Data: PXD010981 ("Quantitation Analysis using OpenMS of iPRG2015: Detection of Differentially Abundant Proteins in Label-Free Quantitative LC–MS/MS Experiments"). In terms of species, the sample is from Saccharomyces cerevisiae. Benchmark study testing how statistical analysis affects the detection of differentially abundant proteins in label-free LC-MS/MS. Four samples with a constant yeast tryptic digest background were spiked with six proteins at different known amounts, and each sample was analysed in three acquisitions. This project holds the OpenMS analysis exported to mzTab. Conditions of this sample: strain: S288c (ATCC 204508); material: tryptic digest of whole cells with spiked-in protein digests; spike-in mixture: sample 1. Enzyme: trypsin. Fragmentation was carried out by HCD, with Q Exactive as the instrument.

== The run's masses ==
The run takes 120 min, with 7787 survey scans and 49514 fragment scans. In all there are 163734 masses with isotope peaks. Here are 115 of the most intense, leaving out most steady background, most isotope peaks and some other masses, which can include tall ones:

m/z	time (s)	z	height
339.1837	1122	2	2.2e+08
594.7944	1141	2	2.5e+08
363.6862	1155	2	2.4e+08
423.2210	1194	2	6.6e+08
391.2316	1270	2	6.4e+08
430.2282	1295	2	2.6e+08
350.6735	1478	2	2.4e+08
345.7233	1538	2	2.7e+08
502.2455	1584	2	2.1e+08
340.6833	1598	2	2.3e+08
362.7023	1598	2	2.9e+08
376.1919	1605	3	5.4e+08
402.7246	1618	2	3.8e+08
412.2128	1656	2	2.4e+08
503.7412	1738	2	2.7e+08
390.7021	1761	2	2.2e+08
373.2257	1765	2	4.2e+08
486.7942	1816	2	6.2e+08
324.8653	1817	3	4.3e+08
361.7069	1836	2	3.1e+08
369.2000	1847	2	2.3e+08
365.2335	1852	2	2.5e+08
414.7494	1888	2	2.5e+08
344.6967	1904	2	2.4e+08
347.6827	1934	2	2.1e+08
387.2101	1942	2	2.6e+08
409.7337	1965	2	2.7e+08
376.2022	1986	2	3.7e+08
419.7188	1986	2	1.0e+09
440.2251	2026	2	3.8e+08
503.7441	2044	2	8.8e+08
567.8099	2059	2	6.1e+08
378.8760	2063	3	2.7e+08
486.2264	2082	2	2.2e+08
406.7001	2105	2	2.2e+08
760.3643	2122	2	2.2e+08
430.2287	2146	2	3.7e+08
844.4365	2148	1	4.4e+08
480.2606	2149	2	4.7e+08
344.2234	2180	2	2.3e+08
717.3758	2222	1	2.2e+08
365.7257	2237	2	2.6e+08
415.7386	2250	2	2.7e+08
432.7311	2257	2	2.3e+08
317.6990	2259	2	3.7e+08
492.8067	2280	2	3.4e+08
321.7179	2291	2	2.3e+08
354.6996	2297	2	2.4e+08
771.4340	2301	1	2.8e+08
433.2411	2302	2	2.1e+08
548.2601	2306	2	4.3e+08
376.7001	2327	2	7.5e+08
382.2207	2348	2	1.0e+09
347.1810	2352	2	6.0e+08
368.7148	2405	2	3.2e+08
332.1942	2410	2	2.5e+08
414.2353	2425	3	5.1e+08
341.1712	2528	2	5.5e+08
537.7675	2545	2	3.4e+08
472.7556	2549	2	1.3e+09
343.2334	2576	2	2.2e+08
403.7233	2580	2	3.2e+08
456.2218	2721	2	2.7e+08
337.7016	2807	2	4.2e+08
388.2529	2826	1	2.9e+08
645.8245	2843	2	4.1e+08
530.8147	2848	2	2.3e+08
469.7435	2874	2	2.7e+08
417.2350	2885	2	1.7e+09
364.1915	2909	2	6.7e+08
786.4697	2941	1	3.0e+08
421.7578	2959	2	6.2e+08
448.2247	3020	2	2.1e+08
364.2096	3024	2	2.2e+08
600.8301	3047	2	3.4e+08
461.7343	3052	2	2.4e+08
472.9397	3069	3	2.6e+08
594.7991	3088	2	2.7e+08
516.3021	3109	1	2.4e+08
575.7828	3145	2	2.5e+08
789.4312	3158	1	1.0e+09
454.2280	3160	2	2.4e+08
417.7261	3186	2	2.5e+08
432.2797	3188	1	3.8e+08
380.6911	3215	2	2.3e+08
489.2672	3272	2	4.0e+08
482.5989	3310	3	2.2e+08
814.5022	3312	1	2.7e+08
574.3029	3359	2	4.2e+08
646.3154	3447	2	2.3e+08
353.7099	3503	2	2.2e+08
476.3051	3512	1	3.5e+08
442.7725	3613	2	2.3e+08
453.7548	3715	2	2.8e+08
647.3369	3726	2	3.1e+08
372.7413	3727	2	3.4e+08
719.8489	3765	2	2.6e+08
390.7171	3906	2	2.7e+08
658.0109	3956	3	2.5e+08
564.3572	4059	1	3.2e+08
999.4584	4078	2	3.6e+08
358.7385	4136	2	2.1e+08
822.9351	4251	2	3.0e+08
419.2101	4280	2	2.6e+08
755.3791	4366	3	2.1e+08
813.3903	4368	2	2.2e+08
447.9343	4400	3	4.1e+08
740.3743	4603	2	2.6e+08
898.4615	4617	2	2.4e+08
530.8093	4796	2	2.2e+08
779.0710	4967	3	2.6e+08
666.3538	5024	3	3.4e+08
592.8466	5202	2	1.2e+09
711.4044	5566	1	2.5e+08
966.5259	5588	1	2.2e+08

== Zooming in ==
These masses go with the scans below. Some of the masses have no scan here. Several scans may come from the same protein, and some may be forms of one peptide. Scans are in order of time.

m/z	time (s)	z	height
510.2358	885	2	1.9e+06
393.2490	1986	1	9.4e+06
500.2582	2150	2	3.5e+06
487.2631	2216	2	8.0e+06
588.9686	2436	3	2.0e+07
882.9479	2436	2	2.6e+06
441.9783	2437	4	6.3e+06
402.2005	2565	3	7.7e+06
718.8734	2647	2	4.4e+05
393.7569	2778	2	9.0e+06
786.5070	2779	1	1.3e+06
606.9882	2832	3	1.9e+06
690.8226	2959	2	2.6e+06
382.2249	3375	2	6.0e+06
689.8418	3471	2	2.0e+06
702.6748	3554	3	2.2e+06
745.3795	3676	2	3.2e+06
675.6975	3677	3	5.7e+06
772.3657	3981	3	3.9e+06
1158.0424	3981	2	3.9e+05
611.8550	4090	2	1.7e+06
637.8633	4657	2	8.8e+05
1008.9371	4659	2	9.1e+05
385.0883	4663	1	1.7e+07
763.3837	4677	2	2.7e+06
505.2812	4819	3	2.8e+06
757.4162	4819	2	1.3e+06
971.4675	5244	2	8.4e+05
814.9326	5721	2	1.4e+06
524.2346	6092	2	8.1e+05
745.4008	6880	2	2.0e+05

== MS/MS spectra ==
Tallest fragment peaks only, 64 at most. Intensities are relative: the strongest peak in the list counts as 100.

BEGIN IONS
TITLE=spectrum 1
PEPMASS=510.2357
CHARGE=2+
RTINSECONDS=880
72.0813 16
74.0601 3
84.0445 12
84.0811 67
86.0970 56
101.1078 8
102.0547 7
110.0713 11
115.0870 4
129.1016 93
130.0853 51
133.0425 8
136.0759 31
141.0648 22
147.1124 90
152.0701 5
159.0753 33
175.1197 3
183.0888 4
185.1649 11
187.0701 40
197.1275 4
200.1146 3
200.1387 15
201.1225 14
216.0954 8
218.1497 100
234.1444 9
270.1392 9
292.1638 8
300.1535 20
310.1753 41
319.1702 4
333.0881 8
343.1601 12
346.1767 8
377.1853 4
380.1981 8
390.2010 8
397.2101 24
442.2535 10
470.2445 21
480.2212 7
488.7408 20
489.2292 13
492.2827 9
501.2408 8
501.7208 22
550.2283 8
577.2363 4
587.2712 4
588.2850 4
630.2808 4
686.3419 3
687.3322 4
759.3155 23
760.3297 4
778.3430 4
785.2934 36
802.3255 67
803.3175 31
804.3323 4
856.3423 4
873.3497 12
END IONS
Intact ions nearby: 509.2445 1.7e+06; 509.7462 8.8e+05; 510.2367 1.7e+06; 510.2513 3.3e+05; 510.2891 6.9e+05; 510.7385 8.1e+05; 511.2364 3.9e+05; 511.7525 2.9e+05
Fragment matches:
m/z 72.0813: V immonium
m/z 84.0811: K-NH3 immonium
m/z 101.1078: K immonium
m/z 129.1016: y1-H2O
m/z 130.0853: y1-NH3
m/z 133.0425: C(cam) immonium
m/z 147.1124: y1
m/z 200.1146: b1
m/z 200.1387: y2-H2O
m/z 201.1225: y2-NH3
m/z 218.1497: y2
m/z 333.0881: int(C(+57.02)GD)
m/z 390.2010: y4
m/z 442.2535: a4
m/z 470.2445: b4
m/z 501.2408: precursor-H2O++
m/z 501.7208: precursor-NH3++
m/z 550.2283: y5
m/z 630.2808: b5
m/z 785.2934: b7-NH3
m/z 802.3255: b7
m/z 856.3423: b8-NH3
m/z 873.3497: b8
Sequence: (+43.01)-RGNVC(+57.02)GDAK
Confidence: 80%
Runners-up: -
Protein: Elongation factor 1-alpha (TEF1, P02994), if the peptide is right

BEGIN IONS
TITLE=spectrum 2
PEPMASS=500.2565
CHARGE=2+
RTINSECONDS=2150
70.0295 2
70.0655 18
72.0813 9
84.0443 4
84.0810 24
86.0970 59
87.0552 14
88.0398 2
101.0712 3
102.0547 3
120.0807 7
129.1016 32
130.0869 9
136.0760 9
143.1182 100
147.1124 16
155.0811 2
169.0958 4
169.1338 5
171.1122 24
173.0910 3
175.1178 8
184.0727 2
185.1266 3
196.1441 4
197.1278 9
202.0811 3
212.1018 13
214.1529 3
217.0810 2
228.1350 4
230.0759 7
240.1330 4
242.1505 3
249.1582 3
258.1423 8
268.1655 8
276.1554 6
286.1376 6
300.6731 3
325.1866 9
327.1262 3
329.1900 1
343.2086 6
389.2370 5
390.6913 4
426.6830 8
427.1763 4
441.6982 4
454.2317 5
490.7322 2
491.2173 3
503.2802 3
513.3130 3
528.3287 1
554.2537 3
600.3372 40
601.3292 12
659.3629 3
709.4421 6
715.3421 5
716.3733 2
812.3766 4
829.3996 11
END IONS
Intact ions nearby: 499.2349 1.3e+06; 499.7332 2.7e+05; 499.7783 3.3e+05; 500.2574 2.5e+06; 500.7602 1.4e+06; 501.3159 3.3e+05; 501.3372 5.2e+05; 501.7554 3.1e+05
Fragment matches:
m/z 70.0655: P immonium
m/z 84.0443: E-H2O immonium
m/z 84.0810: K-NH3 immonium
m/z 86.0970: L/I immonium
m/z 87.0552: N immonium
m/z 88.0398: D immonium
m/z 102.0547: E immonium
m/z 129.1016: y1-H2O
m/z 130.0869: y1-NH3
m/z 143.1182: a2
m/z 147.1124: y1
m/z 171.1122: b2
m/z 202.0811: int(ND-CO)
m/z 212.1018: int(PN)
m/z 228.1350: int(LN)
m/z 230.0759: int(ND)
m/z 258.1423: y2-H2O
m/z 276.1554: y2
m/z 300.6731: y5++
m/z 325.1866: int(PNI)
m/z 327.1262: int(NDP)
m/z 389.2370: y3
m/z 454.2317: int(PNIE)
m/z 503.2802: y4
m/z 600.3372: y5
m/z 812.3766: y7-NH3
m/z 829.3996: y7
Sequence: GLNDPNIEK
Confidence: 99%
Runners-up: -
Protein: rRNA-processing protein UTP23 (UTP23, Q12339)

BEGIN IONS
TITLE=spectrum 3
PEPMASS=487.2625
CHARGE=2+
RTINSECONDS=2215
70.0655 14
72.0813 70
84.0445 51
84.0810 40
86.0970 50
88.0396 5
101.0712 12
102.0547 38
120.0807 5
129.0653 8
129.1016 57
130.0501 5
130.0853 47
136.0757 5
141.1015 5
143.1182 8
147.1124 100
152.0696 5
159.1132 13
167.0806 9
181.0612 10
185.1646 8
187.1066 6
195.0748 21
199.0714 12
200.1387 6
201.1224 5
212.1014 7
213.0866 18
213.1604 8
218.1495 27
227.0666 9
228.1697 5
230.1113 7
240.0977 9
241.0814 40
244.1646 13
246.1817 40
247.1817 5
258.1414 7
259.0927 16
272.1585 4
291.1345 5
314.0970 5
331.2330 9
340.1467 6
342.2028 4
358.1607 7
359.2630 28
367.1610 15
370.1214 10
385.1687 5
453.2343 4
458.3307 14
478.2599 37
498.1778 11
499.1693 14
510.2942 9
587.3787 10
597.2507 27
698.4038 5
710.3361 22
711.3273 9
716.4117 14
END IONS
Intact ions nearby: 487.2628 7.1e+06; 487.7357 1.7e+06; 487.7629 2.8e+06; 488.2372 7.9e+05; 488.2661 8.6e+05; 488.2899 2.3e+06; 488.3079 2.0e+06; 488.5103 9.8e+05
Fragment matches:
m/z 72.0813: V immonium
m/z 84.0445: E-H2O immonium
m/z 84.0810: K-NH3 immonium
m/z 86.0970: L/I immonium
m/z 101.0712: a1
m/z 102.0547: E immonium
m/z 129.1016: y1-H2O
m/z 130.0853: y1-NH3
m/z 147.1124: y1
m/z 185.1646: int(VL-CO)
m/z 213.1604: int(VL)
m/z 228.1697: y2-H2O
m/z 230.1113: a2
m/z 240.0977: b2-H2O
m/z 241.0814: b2-NH3
m/z 246.1817: y2
m/z 259.0927: int(EE)
m/z 340.1467: int(EEV-H2O)
m/z 342.2028: int(EVL)
m/z 358.1607: int(EEV)
m/z 359.2630: y3
m/z 370.1214: b3-NH3
m/z 458.3307: y4
m/z 478.2599: precursor-H2O++
m/z 498.1778: b4-H2O
m/z 499.1693: b4-NH3
m/z 587.3787: y5
m/z 597.2507: b5-H2O
m/z 698.4038: y6-H2O
m/z 710.3361: b6-H2O
m/z 711.3273: b6-NH3
m/z 716.4117: y6
Sequence: QEEEVLVK
Confidence: 99%
Runners-up: -
Protein: Phosphoribosylaminoimidazole carboxylase (ADE2, P21264)

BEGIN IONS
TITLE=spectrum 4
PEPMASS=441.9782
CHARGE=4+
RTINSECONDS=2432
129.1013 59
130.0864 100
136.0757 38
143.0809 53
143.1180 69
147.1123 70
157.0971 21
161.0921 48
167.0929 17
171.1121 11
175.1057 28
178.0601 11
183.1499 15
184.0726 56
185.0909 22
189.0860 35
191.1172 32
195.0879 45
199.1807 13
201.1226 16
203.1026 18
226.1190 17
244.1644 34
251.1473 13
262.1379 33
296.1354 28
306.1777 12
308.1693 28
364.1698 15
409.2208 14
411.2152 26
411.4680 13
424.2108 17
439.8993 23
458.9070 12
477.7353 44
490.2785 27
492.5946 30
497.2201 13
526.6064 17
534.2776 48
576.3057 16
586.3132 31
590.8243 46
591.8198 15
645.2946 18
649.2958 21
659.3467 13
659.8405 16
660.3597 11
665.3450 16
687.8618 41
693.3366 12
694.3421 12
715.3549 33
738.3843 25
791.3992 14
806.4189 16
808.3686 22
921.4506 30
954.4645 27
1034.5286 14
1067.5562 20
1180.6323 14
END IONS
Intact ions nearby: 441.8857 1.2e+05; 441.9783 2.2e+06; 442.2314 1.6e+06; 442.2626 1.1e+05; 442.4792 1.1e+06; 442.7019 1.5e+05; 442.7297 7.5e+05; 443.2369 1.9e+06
Fragment matches:
m/z 129.1013: y1-H2O
m/z 130.0864: y1-NH3
m/z 136.0757: Y immonium
m/z 143.1180: int(GI-CO)
m/z 147.1123: y1
m/z 161.0921: a2
m/z 167.0929: int(GH-CO)
m/z 171.1121: int(GI)
m/z 175.1057: int(TT-CO)
m/z 185.0909: int(TT-H2O)
m/z 189.0860: b2
m/z 195.0879: int(GH)
m/z 203.1026: int(TT)
m/z 251.1473: int(HL)
m/z 262.1379: y2
m/z 296.1354: int(TGH)
m/z 306.1777: int(YK(+14.02))
m/z 308.1693: int(GHL)
m/z 439.8993: y11+++
m/z 458.9070: y12+++
m/z 477.7353: y8++
m/z 492.5946: y13+++
m/z 534.2776: y9++
m/z 590.8243: y10++
m/z 649.2958: y6
m/z 659.3467: y11++
m/z 687.8618: y12++
m/z 738.3843: y13++
m/z 791.3992: y7
m/z 954.4645: y8
m/z 1067.5562: y9
m/z 1180.6323: y10
Sequence: STTTGHLIYK(+14.02)C(+57.02)GGIDK
Confidence: 90%
Runners-up: -
Protein: Elongation factor 1-alpha (TEF1, P02994)

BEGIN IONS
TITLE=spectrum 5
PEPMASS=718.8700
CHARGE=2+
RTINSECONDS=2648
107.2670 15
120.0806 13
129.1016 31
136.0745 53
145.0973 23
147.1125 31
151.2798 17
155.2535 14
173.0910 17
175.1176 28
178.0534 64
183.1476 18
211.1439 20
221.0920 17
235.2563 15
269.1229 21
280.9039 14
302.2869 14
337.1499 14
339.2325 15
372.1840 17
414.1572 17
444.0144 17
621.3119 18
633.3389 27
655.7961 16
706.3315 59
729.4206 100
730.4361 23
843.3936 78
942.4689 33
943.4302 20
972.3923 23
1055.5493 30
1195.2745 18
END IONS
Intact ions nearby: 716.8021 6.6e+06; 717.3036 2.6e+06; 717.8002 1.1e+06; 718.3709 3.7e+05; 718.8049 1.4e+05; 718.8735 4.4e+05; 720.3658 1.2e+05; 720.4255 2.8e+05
Fragment matches:
m/z 175.1176: y1
m/z 269.1229: b3
m/z 633.3389: y12++
m/z 706.3315: y7
m/z 843.3936: y8
m/z 942.4689: y9
m/z 1055.5493: y10
Sequence: GNPIIVHC(+57.02)SAGVGR
Confidence: 99%
Runners-up: -
Protein: Tyrosine-protein phosphatase 1 (PTP1, P25044)

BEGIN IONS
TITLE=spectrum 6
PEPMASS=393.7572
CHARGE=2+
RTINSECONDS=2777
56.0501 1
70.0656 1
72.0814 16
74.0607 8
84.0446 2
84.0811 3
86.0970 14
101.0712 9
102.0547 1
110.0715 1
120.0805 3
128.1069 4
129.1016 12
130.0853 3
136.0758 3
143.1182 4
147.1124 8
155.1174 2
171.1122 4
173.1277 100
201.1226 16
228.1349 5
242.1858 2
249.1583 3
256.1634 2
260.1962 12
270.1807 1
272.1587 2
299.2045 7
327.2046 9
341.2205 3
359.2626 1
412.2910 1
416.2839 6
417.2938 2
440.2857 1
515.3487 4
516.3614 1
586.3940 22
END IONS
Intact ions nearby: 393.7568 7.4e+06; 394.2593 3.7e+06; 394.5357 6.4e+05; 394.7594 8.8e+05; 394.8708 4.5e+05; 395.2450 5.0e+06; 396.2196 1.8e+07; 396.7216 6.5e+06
Fragment matches:
m/z 72.0814: V immonium
m/z 74.0607: a1
m/z 84.0811: K-NH3 immonium
m/z 86.0970: L/I immonium
m/z 129.1016: y1-H2O
m/z 130.0853: y1-NH3
m/z 143.1182: int(VA-CO)
m/z 147.1124: y1
m/z 171.1122: int(VA)
m/z 173.1277: a2
m/z 201.1226: b2
m/z 228.1349: int(AVG)
m/z 242.1858: y2-H2O
m/z 256.1634: int(VGV)
m/z 260.1962: y2
m/z 270.1807: int(VAV)
m/z 272.1587: b3
m/z 359.2626: y3
m/z 416.2839: y4
m/z 515.3487: y5
m/z 586.3940: y6
Sequence: TVAVGVIK
Confidence: 99%
Runners-up: -
Protein: Elongation factor 1-alpha (TEF1, P02994)

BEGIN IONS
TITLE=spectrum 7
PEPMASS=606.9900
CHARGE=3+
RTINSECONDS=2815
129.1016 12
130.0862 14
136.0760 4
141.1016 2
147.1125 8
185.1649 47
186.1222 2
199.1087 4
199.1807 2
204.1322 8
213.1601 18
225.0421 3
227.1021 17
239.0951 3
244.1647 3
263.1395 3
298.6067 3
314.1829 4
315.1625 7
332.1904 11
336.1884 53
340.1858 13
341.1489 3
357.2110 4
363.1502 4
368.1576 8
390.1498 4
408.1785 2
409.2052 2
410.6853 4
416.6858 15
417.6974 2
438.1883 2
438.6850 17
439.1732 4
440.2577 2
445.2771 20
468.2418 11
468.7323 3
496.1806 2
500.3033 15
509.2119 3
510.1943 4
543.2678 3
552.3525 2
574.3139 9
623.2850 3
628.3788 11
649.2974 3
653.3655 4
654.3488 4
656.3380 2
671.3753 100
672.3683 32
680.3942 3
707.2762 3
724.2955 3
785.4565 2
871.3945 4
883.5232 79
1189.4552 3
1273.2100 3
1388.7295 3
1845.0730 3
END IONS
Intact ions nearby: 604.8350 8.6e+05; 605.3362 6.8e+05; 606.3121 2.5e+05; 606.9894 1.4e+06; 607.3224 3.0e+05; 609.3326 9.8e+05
Fragment matches: none
Sequence: unassigned

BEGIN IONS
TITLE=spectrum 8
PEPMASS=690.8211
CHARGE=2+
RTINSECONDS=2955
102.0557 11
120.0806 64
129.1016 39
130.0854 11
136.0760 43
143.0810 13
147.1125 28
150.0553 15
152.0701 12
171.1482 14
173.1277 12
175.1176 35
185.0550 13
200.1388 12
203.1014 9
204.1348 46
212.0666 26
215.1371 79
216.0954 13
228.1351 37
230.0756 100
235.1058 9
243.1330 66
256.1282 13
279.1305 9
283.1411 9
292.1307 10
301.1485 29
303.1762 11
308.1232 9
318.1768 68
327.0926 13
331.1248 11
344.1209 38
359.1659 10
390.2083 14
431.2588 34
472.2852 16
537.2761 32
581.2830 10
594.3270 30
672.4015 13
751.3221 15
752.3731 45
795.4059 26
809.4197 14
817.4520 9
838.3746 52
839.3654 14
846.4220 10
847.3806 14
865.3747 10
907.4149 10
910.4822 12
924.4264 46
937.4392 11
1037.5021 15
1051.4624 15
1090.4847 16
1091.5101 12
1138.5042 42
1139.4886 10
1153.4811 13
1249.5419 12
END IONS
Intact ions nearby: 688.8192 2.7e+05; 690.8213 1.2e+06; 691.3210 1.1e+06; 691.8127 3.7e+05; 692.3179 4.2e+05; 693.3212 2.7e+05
Fragment matches:
m/z 129.1016: y1-H2O
m/z 130.0854: y1-NH3
m/z 136.0760: Y immonium
m/z 147.1125: y1
m/z 204.1348: y2
m/z 212.0666: b2-H2O
m/z 230.0756: b2
m/z 301.1485: y3-NH3
m/z 318.1768: y3
m/z 327.0926: b3-NH3
m/z 331.1248: int(DNT)
m/z 344.1209: b3
m/z 431.2588: y4
m/z 594.3270: y5
m/z 809.4197: y7
m/z 907.4149: y8-NH3
m/z 924.4264: y8
Sequence: DNNLDNTYLNGK
Confidence: 99%
Runners-up: -
Protein: Nucleoporin NUP145 (NUP145, P49687)

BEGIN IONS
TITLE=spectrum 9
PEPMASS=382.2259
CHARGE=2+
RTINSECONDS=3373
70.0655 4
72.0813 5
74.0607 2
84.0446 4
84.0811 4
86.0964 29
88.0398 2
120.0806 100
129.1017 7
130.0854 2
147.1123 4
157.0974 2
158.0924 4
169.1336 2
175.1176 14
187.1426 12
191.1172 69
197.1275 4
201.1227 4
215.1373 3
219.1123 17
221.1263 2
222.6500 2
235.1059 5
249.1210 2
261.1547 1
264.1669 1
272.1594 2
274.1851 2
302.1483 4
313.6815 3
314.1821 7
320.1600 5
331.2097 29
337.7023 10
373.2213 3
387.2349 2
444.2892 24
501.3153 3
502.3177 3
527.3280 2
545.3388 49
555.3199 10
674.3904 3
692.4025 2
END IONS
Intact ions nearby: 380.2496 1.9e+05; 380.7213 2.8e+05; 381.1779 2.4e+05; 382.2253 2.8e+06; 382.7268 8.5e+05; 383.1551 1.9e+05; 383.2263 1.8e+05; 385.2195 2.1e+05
Fragment matches:
m/z 72.0813: V immonium
m/z 74.0607: T immonium
m/z 86.0964: L/I immonium
m/z 120.0806: F immonium
m/z 129.1017: int(GV-CO)
m/z 157.0974: int(GV)
m/z 158.0924: y1-NH3
m/z 175.1176: y1
m/z 187.1426: int(TL-CO)
m/z 191.1172: a2
m/z 197.1275: int(TL-H2O)
m/z 215.1373: int(TL)
m/z 219.1123: b2
m/z 221.1263: int(FT-CO)
m/z 222.6500: y4++
m/z 249.1210: int(FT)
m/z 264.1669: y5-H2O++
m/z 272.1594: int(TLG)
m/z 274.1851: y2
m/z 302.1483: b3-H2O
m/z 314.1821: y3-NH3
m/z 320.1600: b3
m/z 331.2097: y3
m/z 337.7023: y6-H2O++
m/z 373.2213: precursor-H2O++
m/z 444.2892: y4
m/z 527.3280: y5-H2O
m/z 545.3388: y5
m/z 674.3904: y6-H2O
m/z 692.4025: y6
Sequence: AFTLGVR
Confidence: 99%
Runners-up: -
Protein: Elongation factor 1-alpha (TEF1, P02994)

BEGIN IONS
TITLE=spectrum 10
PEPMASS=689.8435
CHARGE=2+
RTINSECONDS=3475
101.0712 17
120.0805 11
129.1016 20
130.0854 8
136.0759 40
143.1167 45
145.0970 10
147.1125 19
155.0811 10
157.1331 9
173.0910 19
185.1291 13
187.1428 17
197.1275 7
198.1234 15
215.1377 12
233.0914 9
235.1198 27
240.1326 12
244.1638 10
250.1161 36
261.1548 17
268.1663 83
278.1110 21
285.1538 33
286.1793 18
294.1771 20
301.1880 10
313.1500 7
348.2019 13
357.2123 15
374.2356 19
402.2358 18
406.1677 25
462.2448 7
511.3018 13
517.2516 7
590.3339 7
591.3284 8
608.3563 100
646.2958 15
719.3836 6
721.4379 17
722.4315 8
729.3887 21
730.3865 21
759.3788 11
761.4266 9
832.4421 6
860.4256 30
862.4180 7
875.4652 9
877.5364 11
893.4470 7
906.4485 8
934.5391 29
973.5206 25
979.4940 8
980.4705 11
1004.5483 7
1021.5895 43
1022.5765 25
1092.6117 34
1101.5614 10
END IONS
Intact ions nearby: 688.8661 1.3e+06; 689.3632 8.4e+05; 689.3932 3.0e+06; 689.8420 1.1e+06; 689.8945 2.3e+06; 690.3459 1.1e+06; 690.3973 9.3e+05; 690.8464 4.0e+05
Fragment matches:
m/z 101.0712: Q immonium
m/z 129.1016: y1-H2O
m/z 130.0854: y1-NH3
m/z 136.0759: Y immonium
m/z 147.1125: y1
m/z 244.1638: y2
m/z 250.1161: a2
m/z 278.1110: b2
m/z 301.1880: y3
m/z 402.2358: y4
m/z 406.1677: b3
m/z 517.2516: y5
m/z 646.2958: y6
m/z 759.3788: y7
m/z 860.4256: y8
m/z 862.4180: b7
m/z 973.5206: y9
m/z 1101.5614: y10
Sequence: NYQITIEDTGPK
Confidence: 99%
Runners-up: -
Protein: Cytosolic neutral trehalase (NTH1, P32356)

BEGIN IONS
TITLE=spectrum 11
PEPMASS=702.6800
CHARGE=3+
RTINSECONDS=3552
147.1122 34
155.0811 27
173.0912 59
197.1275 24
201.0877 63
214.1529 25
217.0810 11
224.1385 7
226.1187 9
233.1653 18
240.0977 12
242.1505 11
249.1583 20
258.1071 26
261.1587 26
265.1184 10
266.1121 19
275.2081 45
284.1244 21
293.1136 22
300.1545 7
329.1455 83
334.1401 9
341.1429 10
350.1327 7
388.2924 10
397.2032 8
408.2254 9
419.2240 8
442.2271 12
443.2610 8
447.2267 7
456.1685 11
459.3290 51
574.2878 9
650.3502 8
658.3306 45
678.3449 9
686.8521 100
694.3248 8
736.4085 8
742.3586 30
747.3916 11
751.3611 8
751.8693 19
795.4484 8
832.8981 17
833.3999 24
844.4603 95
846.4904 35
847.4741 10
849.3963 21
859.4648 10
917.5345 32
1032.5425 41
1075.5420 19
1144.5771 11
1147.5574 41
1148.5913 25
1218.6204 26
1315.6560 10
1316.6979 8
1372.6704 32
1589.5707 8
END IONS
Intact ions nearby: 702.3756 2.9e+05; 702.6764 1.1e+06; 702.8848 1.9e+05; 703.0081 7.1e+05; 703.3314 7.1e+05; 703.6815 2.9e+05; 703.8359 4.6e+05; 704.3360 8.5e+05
Fragment matches: none
Sequence: no peptide assigned

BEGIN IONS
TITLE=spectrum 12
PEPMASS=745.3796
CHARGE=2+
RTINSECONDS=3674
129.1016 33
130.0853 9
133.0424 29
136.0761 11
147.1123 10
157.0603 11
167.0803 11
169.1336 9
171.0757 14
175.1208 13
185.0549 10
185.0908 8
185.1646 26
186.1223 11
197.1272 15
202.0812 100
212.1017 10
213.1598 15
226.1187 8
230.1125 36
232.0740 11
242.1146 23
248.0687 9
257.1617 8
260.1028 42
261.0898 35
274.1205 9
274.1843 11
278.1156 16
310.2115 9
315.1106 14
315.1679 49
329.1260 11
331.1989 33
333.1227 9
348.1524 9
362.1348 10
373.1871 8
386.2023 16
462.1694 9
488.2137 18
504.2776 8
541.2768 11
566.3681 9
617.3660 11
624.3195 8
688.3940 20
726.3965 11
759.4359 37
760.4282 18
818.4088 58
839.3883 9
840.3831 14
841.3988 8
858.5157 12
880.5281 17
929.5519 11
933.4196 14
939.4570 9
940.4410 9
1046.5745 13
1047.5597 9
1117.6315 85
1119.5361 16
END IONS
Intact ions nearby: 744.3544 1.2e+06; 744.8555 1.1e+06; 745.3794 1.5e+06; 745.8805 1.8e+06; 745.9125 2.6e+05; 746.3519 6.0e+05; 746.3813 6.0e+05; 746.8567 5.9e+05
Fragment matches: none
Sequence: unidentified

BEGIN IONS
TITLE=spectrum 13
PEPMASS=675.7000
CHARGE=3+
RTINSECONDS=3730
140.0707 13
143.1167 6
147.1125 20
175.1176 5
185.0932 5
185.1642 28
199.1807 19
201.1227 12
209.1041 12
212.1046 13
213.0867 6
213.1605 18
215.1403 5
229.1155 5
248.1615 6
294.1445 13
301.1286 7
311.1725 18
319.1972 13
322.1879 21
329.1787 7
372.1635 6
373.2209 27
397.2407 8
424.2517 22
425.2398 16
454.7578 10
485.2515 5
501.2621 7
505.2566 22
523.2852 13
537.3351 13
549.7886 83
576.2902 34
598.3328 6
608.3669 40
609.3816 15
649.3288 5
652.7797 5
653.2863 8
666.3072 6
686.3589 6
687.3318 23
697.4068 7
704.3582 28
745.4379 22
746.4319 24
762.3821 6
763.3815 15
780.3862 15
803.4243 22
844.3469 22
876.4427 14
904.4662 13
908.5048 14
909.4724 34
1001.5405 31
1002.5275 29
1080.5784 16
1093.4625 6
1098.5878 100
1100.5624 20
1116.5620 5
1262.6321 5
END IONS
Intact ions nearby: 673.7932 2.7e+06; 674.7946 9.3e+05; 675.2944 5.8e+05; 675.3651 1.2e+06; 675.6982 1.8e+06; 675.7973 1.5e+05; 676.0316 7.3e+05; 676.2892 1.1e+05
Fragment matches: none
Sequence: none found

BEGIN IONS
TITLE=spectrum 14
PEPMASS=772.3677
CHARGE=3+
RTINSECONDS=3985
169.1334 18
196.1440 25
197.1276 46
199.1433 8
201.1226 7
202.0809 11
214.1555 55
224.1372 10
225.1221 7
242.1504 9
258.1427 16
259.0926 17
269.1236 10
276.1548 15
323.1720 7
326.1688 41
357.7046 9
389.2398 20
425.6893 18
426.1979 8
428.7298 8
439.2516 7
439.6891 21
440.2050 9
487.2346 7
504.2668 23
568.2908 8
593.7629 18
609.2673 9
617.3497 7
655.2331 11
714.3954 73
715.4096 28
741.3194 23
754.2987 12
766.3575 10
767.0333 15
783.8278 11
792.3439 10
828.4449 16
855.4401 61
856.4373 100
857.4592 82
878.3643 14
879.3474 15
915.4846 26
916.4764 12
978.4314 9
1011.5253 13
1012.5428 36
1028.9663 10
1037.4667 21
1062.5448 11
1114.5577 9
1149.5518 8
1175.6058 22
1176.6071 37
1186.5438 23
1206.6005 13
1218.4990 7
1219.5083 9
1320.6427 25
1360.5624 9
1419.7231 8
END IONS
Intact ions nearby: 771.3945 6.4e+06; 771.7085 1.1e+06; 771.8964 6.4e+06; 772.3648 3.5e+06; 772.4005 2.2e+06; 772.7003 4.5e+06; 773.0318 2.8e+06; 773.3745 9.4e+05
Fragment matches:
m/z 214.1555: a2
m/z 224.1372: b2-H2O
m/z 225.1221: b2-NH3
m/z 242.1504: b2
m/z 258.1427: y2-H2O
m/z 276.1548: y2
m/z 326.1688: int(PLD)
m/z 357.7046: y6++
m/z 389.2398: y3
m/z 426.1979: b4-NH3
m/z 439.2516: int(PLDI)
m/z 439.6891: b8-H2O++
m/z 487.2346: y4-NH3
m/z 504.2668: y4
m/z 617.3497: y5
m/z 714.3954: y6
m/z 741.3194: b7-H2O
m/z 766.3575: precursor-H2O+++
m/z 792.3439: b15-H2O++
m/z 828.4449: y7
m/z 915.4846: y8
m/z 978.4314: b9-NH3
m/z 1028.9663: y19-NH3++
m/z 1037.4667: y19++
m/z 1062.5448: y9
m/z 1206.6005: y11
m/z 1320.6427: y12
m/z 1419.7231: y13
Sequence: QISNSNDHVNGSFSNPLDIEK
Confidence: 99%
Runners-up: -
Protein: Phosphoribosylaminoimidazole carboxylase (ADE2, P21264)

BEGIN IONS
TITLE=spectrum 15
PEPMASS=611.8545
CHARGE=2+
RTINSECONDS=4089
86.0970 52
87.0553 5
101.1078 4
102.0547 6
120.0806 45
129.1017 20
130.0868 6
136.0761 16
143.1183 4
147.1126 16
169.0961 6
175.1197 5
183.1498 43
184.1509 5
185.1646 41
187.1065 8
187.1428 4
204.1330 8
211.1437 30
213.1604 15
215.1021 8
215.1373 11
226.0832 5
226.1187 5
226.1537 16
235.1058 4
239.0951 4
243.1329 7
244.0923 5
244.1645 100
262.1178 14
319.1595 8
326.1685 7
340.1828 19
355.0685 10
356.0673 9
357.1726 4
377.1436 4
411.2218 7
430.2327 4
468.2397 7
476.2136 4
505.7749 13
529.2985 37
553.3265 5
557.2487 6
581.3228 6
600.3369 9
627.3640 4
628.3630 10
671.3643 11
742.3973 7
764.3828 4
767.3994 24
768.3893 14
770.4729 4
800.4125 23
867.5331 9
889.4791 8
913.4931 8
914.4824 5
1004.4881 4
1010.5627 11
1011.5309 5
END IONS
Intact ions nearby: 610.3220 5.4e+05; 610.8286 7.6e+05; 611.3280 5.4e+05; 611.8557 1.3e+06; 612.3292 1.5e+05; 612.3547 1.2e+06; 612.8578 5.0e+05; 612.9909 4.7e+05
Fragment matches:
m/z 86.0970: L/I immonium
m/z 101.1078: K immonium
m/z 102.0547: E immonium
m/z 129.1017: y1-H2O
m/z 130.0868: y1-NH3
m/z 147.1126: y1
m/z 185.1646: a2
m/z 213.1604: b2
m/z 226.1537: y2-H2O
m/z 244.1645: y2
m/z 411.2218: int(PLEA)
m/z 430.2327: y4
m/z 505.7749: y10++
m/z 600.3369: y6
m/z 671.3643: y7
m/z 800.4125: y8
m/z 913.4931: y9
m/z 1010.5627: y10
Sequence: LVPLEAGIADPK
Confidence: 99%
Runners-up: -
Protein: TATA-binding protein-associated factor MOT1 (MOT1, P32333)

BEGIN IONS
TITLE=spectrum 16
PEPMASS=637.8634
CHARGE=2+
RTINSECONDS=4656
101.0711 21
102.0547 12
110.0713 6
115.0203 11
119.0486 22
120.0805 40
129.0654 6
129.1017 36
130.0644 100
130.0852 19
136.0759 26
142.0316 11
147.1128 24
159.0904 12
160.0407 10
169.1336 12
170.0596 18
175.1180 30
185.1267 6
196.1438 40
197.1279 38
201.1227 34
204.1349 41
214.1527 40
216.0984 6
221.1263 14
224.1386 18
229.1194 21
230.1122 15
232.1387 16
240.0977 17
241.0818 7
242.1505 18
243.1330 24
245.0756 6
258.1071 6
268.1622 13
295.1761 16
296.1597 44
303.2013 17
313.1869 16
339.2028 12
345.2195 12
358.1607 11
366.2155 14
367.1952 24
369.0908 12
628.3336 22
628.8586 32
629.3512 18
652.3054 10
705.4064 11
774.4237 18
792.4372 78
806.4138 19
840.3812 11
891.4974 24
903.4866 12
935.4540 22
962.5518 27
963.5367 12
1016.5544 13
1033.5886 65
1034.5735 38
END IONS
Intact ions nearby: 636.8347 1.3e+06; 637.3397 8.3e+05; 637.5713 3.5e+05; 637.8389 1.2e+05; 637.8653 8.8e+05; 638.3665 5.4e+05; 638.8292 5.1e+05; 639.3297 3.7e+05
Fragment matches:
m/z 101.0711: a1
m/z 120.0805: F immonium
m/z 175.1180: y1
m/z 185.1267: int(LA)
m/z 214.1527: a2
m/z 224.1386: b2-H2O
m/z 232.1387: y2
m/z 242.1505: b2
m/z 295.1761: b3-H2O
m/z 296.1597: b3-NH3
m/z 313.1869: b3
m/z 345.2195: y3
m/z 366.2155: b4-H2O
m/z 367.1952: b4-NH3
m/z 628.8586: precursor-H2O++
m/z 629.3512: precursor-NH3++
m/z 705.4064: y6
m/z 774.4237: y7-H2O
m/z 792.4372: y7
m/z 891.4974: y8
m/z 962.5518: y9
m/z 1016.5544: y10-NH3
m/z 1033.5886: y10
Sequence: QLAAVSNFVIGR
Confidence: 99%
Runners-up: -
Protein: Nucleoporin NUP145 (NUP145, P49687)

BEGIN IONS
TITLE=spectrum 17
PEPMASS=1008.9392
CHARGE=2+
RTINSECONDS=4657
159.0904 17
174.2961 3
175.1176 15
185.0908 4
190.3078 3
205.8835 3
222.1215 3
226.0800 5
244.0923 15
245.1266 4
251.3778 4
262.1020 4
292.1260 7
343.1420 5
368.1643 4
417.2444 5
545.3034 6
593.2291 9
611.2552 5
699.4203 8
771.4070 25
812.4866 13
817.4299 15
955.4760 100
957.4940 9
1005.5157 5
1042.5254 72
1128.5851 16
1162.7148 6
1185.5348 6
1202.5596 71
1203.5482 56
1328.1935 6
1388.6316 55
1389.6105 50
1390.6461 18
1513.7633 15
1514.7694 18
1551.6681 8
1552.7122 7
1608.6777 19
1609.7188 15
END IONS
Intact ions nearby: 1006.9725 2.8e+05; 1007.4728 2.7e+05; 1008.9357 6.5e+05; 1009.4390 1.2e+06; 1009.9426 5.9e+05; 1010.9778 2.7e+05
Fragment matches:
m/z 159.0904: W immonium
m/z 175.1176: y1
m/z 185.0908: int(SP)
m/z 244.0923: b3-H2O
m/z 262.1020: b3
m/z 292.1260: int(SFG)
m/z 417.2444: y3
m/z 545.3034: y4
m/z 611.2552: b6-H2O
m/z 771.4070: y6
m/z 955.4760: y8
m/z 1042.5254: y9
m/z 1185.5348: y10-NH3
m/z 1202.5596: y10
m/z 1388.6316: y11
m/z 1551.6681: y12
Sequence: SSSFGYWC(+57.02)SPSPEQLER
Confidence: 99%
Runners-up: -
Protein: Nucleoporin NUP145 (NUP145, P49687)

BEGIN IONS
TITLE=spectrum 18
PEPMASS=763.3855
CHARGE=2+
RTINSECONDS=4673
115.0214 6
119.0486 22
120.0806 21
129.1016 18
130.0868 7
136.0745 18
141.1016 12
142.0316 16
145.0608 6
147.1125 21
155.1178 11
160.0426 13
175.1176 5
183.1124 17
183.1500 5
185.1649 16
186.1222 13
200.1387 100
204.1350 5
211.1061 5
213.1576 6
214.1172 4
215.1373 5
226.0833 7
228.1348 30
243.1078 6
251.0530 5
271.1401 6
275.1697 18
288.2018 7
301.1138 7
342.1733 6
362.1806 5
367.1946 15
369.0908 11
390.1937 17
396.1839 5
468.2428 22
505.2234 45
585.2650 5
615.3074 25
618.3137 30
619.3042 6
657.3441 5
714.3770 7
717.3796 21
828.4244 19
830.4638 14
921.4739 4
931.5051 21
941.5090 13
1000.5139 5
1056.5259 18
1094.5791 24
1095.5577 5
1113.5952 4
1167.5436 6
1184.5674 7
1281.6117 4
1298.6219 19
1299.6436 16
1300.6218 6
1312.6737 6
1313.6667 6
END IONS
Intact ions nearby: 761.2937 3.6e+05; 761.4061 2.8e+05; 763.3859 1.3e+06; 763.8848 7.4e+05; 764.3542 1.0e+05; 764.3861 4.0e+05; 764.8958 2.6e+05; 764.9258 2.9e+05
Fragment matches:
m/z 120.0806: F immonium
m/z 129.1016: y1-H2O
m/z 130.0868: y1-NH3
m/z 136.0745: Y immonium
m/z 147.1125: y1
m/z 186.1222: int(NV-CO)
m/z 200.1387: a2
m/z 211.1061: b2-NH3
m/z 214.1172: int(NV)
m/z 228.1348: b2
m/z 243.1078: int(NQ)
m/z 342.1733: b3
m/z 367.1946: y3
m/z 468.2428: y4
m/z 585.2650: b5
m/z 615.3074: y5
m/z 714.3770: y6
m/z 828.4244: y7
m/z 941.5090: y8
m/z 1056.5259: y9
m/z 1167.5436: y10-NH3
m/z 1184.5674: y10
m/z 1281.6117: y11-NH3
m/z 1298.6219: y11
Sequence: NINQDLNVFTGYK
Confidence: 99%
Runners-up: -
Protein: Decapping nuclease RAI1 (RAI1, P53063)

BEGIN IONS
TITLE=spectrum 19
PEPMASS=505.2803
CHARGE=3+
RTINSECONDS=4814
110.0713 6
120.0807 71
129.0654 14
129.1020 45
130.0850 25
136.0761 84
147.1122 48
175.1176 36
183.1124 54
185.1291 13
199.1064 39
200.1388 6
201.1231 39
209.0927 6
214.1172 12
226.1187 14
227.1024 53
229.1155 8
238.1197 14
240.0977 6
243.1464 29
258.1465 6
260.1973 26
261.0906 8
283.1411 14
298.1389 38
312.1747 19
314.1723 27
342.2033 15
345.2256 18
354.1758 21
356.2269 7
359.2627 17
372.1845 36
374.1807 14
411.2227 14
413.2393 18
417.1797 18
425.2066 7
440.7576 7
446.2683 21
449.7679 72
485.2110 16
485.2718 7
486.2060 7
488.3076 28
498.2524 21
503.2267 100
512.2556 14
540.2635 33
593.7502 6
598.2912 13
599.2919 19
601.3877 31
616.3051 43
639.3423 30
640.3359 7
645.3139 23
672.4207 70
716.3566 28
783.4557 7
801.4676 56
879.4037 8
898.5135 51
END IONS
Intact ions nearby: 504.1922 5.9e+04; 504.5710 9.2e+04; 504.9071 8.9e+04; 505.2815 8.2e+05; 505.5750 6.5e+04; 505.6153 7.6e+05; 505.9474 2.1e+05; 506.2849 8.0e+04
Fragment matches:
m/z 129.1020: y1-H2O
m/z 130.0850: y1-NH3
m/z 147.1122: y1
m/z 185.1291: int(AL)
m/z 199.1064: int(PE-CO)
m/z 201.1231: int(EV-CO)
m/z 209.0927: int(PE-H2O)
m/z 226.1187: b2-NH3
m/z 227.1024: int(PE)
m/z 229.1155: int(EV)
m/z 243.1464: b2
m/z 260.1973: y2
m/z 261.0906: int(EM)
m/z 298.1389: int(PEA)
m/z 314.1723: int(EAL)
m/z 342.2033: int(LEV)
m/z 354.1758: b3-H2O
m/z 359.2627: y3
m/z 372.1845: b3
m/z 411.2227: int(IPEA)
m/z 413.2393: int(ALEV)
m/z 440.7576: y8-H2O++
m/z 449.7679: y8++
m/z 485.2110: b4-H2O
m/z 486.2060: b4-NH3
m/z 488.3076: y4
m/z 503.2267: b4
m/z 540.2635: int(PEALE)
m/z 598.2912: b5-H2O
m/z 599.2919: b5-NH3
m/z 601.3877: y5
m/z 616.3051: b5
m/z 672.4207: y6
m/z 783.4557: y7-H2O
m/z 801.4676: y7
m/z 898.5135: y8
Sequence: NKEMIPEALEVLK
Confidence: 99%
Runners-up: -
Protein: Phosphoribosylaminoimidazole carboxylase (ADE2, P21264)

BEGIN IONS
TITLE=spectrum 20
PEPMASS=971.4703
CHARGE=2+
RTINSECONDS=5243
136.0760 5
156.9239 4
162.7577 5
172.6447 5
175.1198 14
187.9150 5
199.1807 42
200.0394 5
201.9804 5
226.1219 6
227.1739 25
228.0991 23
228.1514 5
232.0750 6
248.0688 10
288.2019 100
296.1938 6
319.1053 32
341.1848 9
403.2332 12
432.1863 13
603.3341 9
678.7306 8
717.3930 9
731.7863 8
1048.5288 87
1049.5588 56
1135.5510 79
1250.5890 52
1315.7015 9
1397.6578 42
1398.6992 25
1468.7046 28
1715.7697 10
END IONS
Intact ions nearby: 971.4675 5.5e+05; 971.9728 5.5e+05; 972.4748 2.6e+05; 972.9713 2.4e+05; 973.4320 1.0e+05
Fragment matches:
m/z 175.1198: y1
m/z 199.1807: a2
m/z 227.1739: b2
m/z 232.0750: int(C(+57.02)A)
m/z 248.0688: int(SC(+57.02))
m/z 288.2019: y2
m/z 296.1938: b3-H2O
m/z 319.1053: int(SC(+57.02)A)
m/z 403.2332: y3
m/z 432.1863: int(ISC(+57.02)A)
m/z 603.3341: y5
m/z 717.3930: y6
m/z 1048.5288: y9
m/z 1250.5890: y11
m/z 1397.6578: y12
m/z 1468.7046: y13
m/z 1715.7697: y15
Sequence: LISC(+57.02)AFDSPSFNTVDLR
Confidence: 99%
Runners-up: -
Protein: Decapping nuclease RAI1 (RAI1, P53063)

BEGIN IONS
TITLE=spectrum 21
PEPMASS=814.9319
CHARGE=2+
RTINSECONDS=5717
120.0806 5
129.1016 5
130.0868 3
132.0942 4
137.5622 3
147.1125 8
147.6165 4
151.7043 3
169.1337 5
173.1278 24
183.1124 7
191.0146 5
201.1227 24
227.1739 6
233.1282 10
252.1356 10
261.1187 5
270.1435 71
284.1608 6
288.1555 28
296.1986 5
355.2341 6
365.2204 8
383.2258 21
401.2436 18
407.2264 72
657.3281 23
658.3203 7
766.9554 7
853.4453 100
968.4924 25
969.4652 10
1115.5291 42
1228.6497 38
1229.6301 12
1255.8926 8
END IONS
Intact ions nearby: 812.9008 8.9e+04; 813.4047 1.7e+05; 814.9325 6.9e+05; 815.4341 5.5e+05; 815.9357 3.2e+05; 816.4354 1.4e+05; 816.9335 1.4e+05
Fragment matches:
m/z 120.0806: F immonium
m/z 129.1016: y1-H2O
m/z 130.0868: y1-NH3
m/z 147.1125: y1
m/z 173.1278: a2
m/z 183.1124: b2-H2O
m/z 201.1227: b2
m/z 227.1739: int(IL)
m/z 270.1435: b3-H2O
m/z 284.1608: int(PVS)
m/z 288.1555: b3
m/z 383.2258: b4-H2O
m/z 401.2436: b4
m/z 407.2264: y3
m/z 657.3281: y5
m/z 853.4453: y7
m/z 1115.5291: y9
Sequence: LSSILFDPVSYPYK
Confidence: 99%
Runners-up: -
Protein: Nucleoporin NUP145 (NUP145, P49687)

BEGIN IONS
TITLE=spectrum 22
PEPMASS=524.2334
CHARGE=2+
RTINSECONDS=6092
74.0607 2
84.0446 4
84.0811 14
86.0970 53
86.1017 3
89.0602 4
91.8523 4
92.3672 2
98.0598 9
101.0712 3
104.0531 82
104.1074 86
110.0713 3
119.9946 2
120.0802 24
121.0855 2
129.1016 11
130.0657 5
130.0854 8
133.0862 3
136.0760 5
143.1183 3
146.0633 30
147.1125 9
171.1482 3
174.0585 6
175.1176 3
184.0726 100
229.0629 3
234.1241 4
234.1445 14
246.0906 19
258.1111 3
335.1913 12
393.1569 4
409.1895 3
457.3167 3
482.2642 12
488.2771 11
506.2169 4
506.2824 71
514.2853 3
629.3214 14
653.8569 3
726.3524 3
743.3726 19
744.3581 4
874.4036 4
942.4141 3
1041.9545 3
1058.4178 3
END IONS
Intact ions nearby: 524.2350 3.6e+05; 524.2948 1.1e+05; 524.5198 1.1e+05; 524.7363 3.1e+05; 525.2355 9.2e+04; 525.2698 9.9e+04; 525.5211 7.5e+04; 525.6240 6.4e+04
Fragment matches:
m/z 74.0607: T immonium
m/z 84.0811: K-NH3 immonium
m/z 104.0531: M immonium
m/z 120.0802: F immonium
m/z 121.0855: F immonium 13C
m/z 129.1016: y1-H2O
m/z 130.0854: y1-NH3
m/z 146.0633: a1
m/z 147.1125: y1
m/z 174.0585: b1
m/z 234.1445: y2
m/z 335.1913: y3
m/z 393.1569: int(MNF)
m/z 409.1895: int(NFF)
m/z 482.2642: y4
m/z 629.3214: y5
m/z 726.3524: y6-NH3
m/z 743.3726: y6
m/z 874.4036: y7
Sequence: (+42.01)-MMNFFTSK
Confidence: 99%
Runners-up: -
Protein: Serine/threonine-protein kinase SCH9 (SCH9, P11792)

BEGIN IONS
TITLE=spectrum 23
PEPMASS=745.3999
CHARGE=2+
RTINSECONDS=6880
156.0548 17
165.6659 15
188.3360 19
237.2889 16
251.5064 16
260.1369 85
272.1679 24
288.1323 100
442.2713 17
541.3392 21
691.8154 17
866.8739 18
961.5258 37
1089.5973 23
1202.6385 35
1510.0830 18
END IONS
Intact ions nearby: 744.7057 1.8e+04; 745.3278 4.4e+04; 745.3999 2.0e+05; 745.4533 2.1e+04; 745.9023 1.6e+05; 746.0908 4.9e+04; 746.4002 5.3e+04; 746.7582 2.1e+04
Fragment matches:
m/z 260.1369: a2
m/z 272.1679: y2
m/z 288.1323: b2
m/z 442.2713: y4
m/z 541.3392: y5
m/z 961.5258: y8
m/z 1089.5973: y9
m/z 1202.6385: y10
Sequence: TWLQC(+57.02)FLVGIPR
Confidence: 99%
Runners-up: -
Protein: Decapping nuclease RAI1 (RAI1, P53063)

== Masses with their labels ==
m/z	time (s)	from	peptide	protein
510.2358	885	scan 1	(+43.01)-RGNVC(+57.02)GDAK (uncertain)	TEF1, if the peptide is right
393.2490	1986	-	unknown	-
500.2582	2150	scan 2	GLNDPNIEK	UTP23
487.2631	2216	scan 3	QEEEVLVK	ADE2
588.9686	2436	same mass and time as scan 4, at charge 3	STTTGHLIYK(+14.02)C(+57.02)GGIDK	TEF1
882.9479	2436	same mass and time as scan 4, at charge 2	STTTGHLIYK(+14.02)C(+57.02)GGIDK	TEF1
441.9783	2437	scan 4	STTTGHLIYK(+14.02)C(+57.02)GGIDK	TEF1
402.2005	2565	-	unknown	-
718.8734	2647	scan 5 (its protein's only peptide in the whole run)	GNPIIVHC(+57.02)SAGVGR	PTP1 (rests on one peptide)
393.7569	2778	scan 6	TVAVGVIK	TEF1
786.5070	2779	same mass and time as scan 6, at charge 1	TVAVGVIK	TEF1
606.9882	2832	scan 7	unknown	-
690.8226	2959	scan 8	DNNLDNTYLNGK	NUP145
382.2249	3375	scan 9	AFTLGVR	TEF1
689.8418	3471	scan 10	NYQITIEDTGPK	NTH1
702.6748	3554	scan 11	unknown	-
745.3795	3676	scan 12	unknown	-
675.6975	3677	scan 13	unknown	-
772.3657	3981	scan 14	QISNSNDHVNGSFSNPLDIEK	ADE2
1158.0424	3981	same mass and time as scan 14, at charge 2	QISNSNDHVNGSFSNPLDIEK	ADE2
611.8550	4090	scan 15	LVPLEAGIADPK	MOT1
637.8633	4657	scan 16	QLAAVSNFVIGR	NUP145
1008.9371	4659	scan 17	SSSFGYWC(+57.02)SPSPEQLER	NUP145
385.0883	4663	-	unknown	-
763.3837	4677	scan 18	NINQDLNVFTGYK	RAI1
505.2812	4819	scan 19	NKEMIPEALEVLK	ADE2
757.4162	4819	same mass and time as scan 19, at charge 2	NKEMIPEALEVLK	ADE2
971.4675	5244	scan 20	LISC(+57.02)AFDSPSFNTVDLR	RAI1
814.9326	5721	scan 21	LSSILFDPVSYPYK	NUP145
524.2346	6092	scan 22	(+42.01)-MMNFFTSK	SCH9
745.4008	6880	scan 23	TWLQC(+57.02)FLVGIPR	RAI1

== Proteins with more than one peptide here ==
- Scans 3, 14 and 19: 3 peptides of Phosphoribosylaminoimidazole carboxylase (ADE2, P21264). These scans cover residues 41-61, 164-176 and 548-555 of its 571 residues.
- Scans 4, 6 and 9: 3 peptides of Elongation factor 1-alpha (TEF1, P02994). These scans cover residues 21-36, 140-146 and 430-437 of its 458 residues. Scan 1 may belong here too.
- Scans 8, 16, 17 and 21: 4 peptides of Nucleoporin NUP145 (NUP145, P49687). These scans cover residues 425-436, 456-472, 477-488 and 842-855 of its 1317 residues.
- Scans 18, 20 and 23: 3 peptides of Decapping nuclease RAI1 (RAI1, P53063). These scans cover residues 111-127, 158-170 and 264-275 of its 387 residues.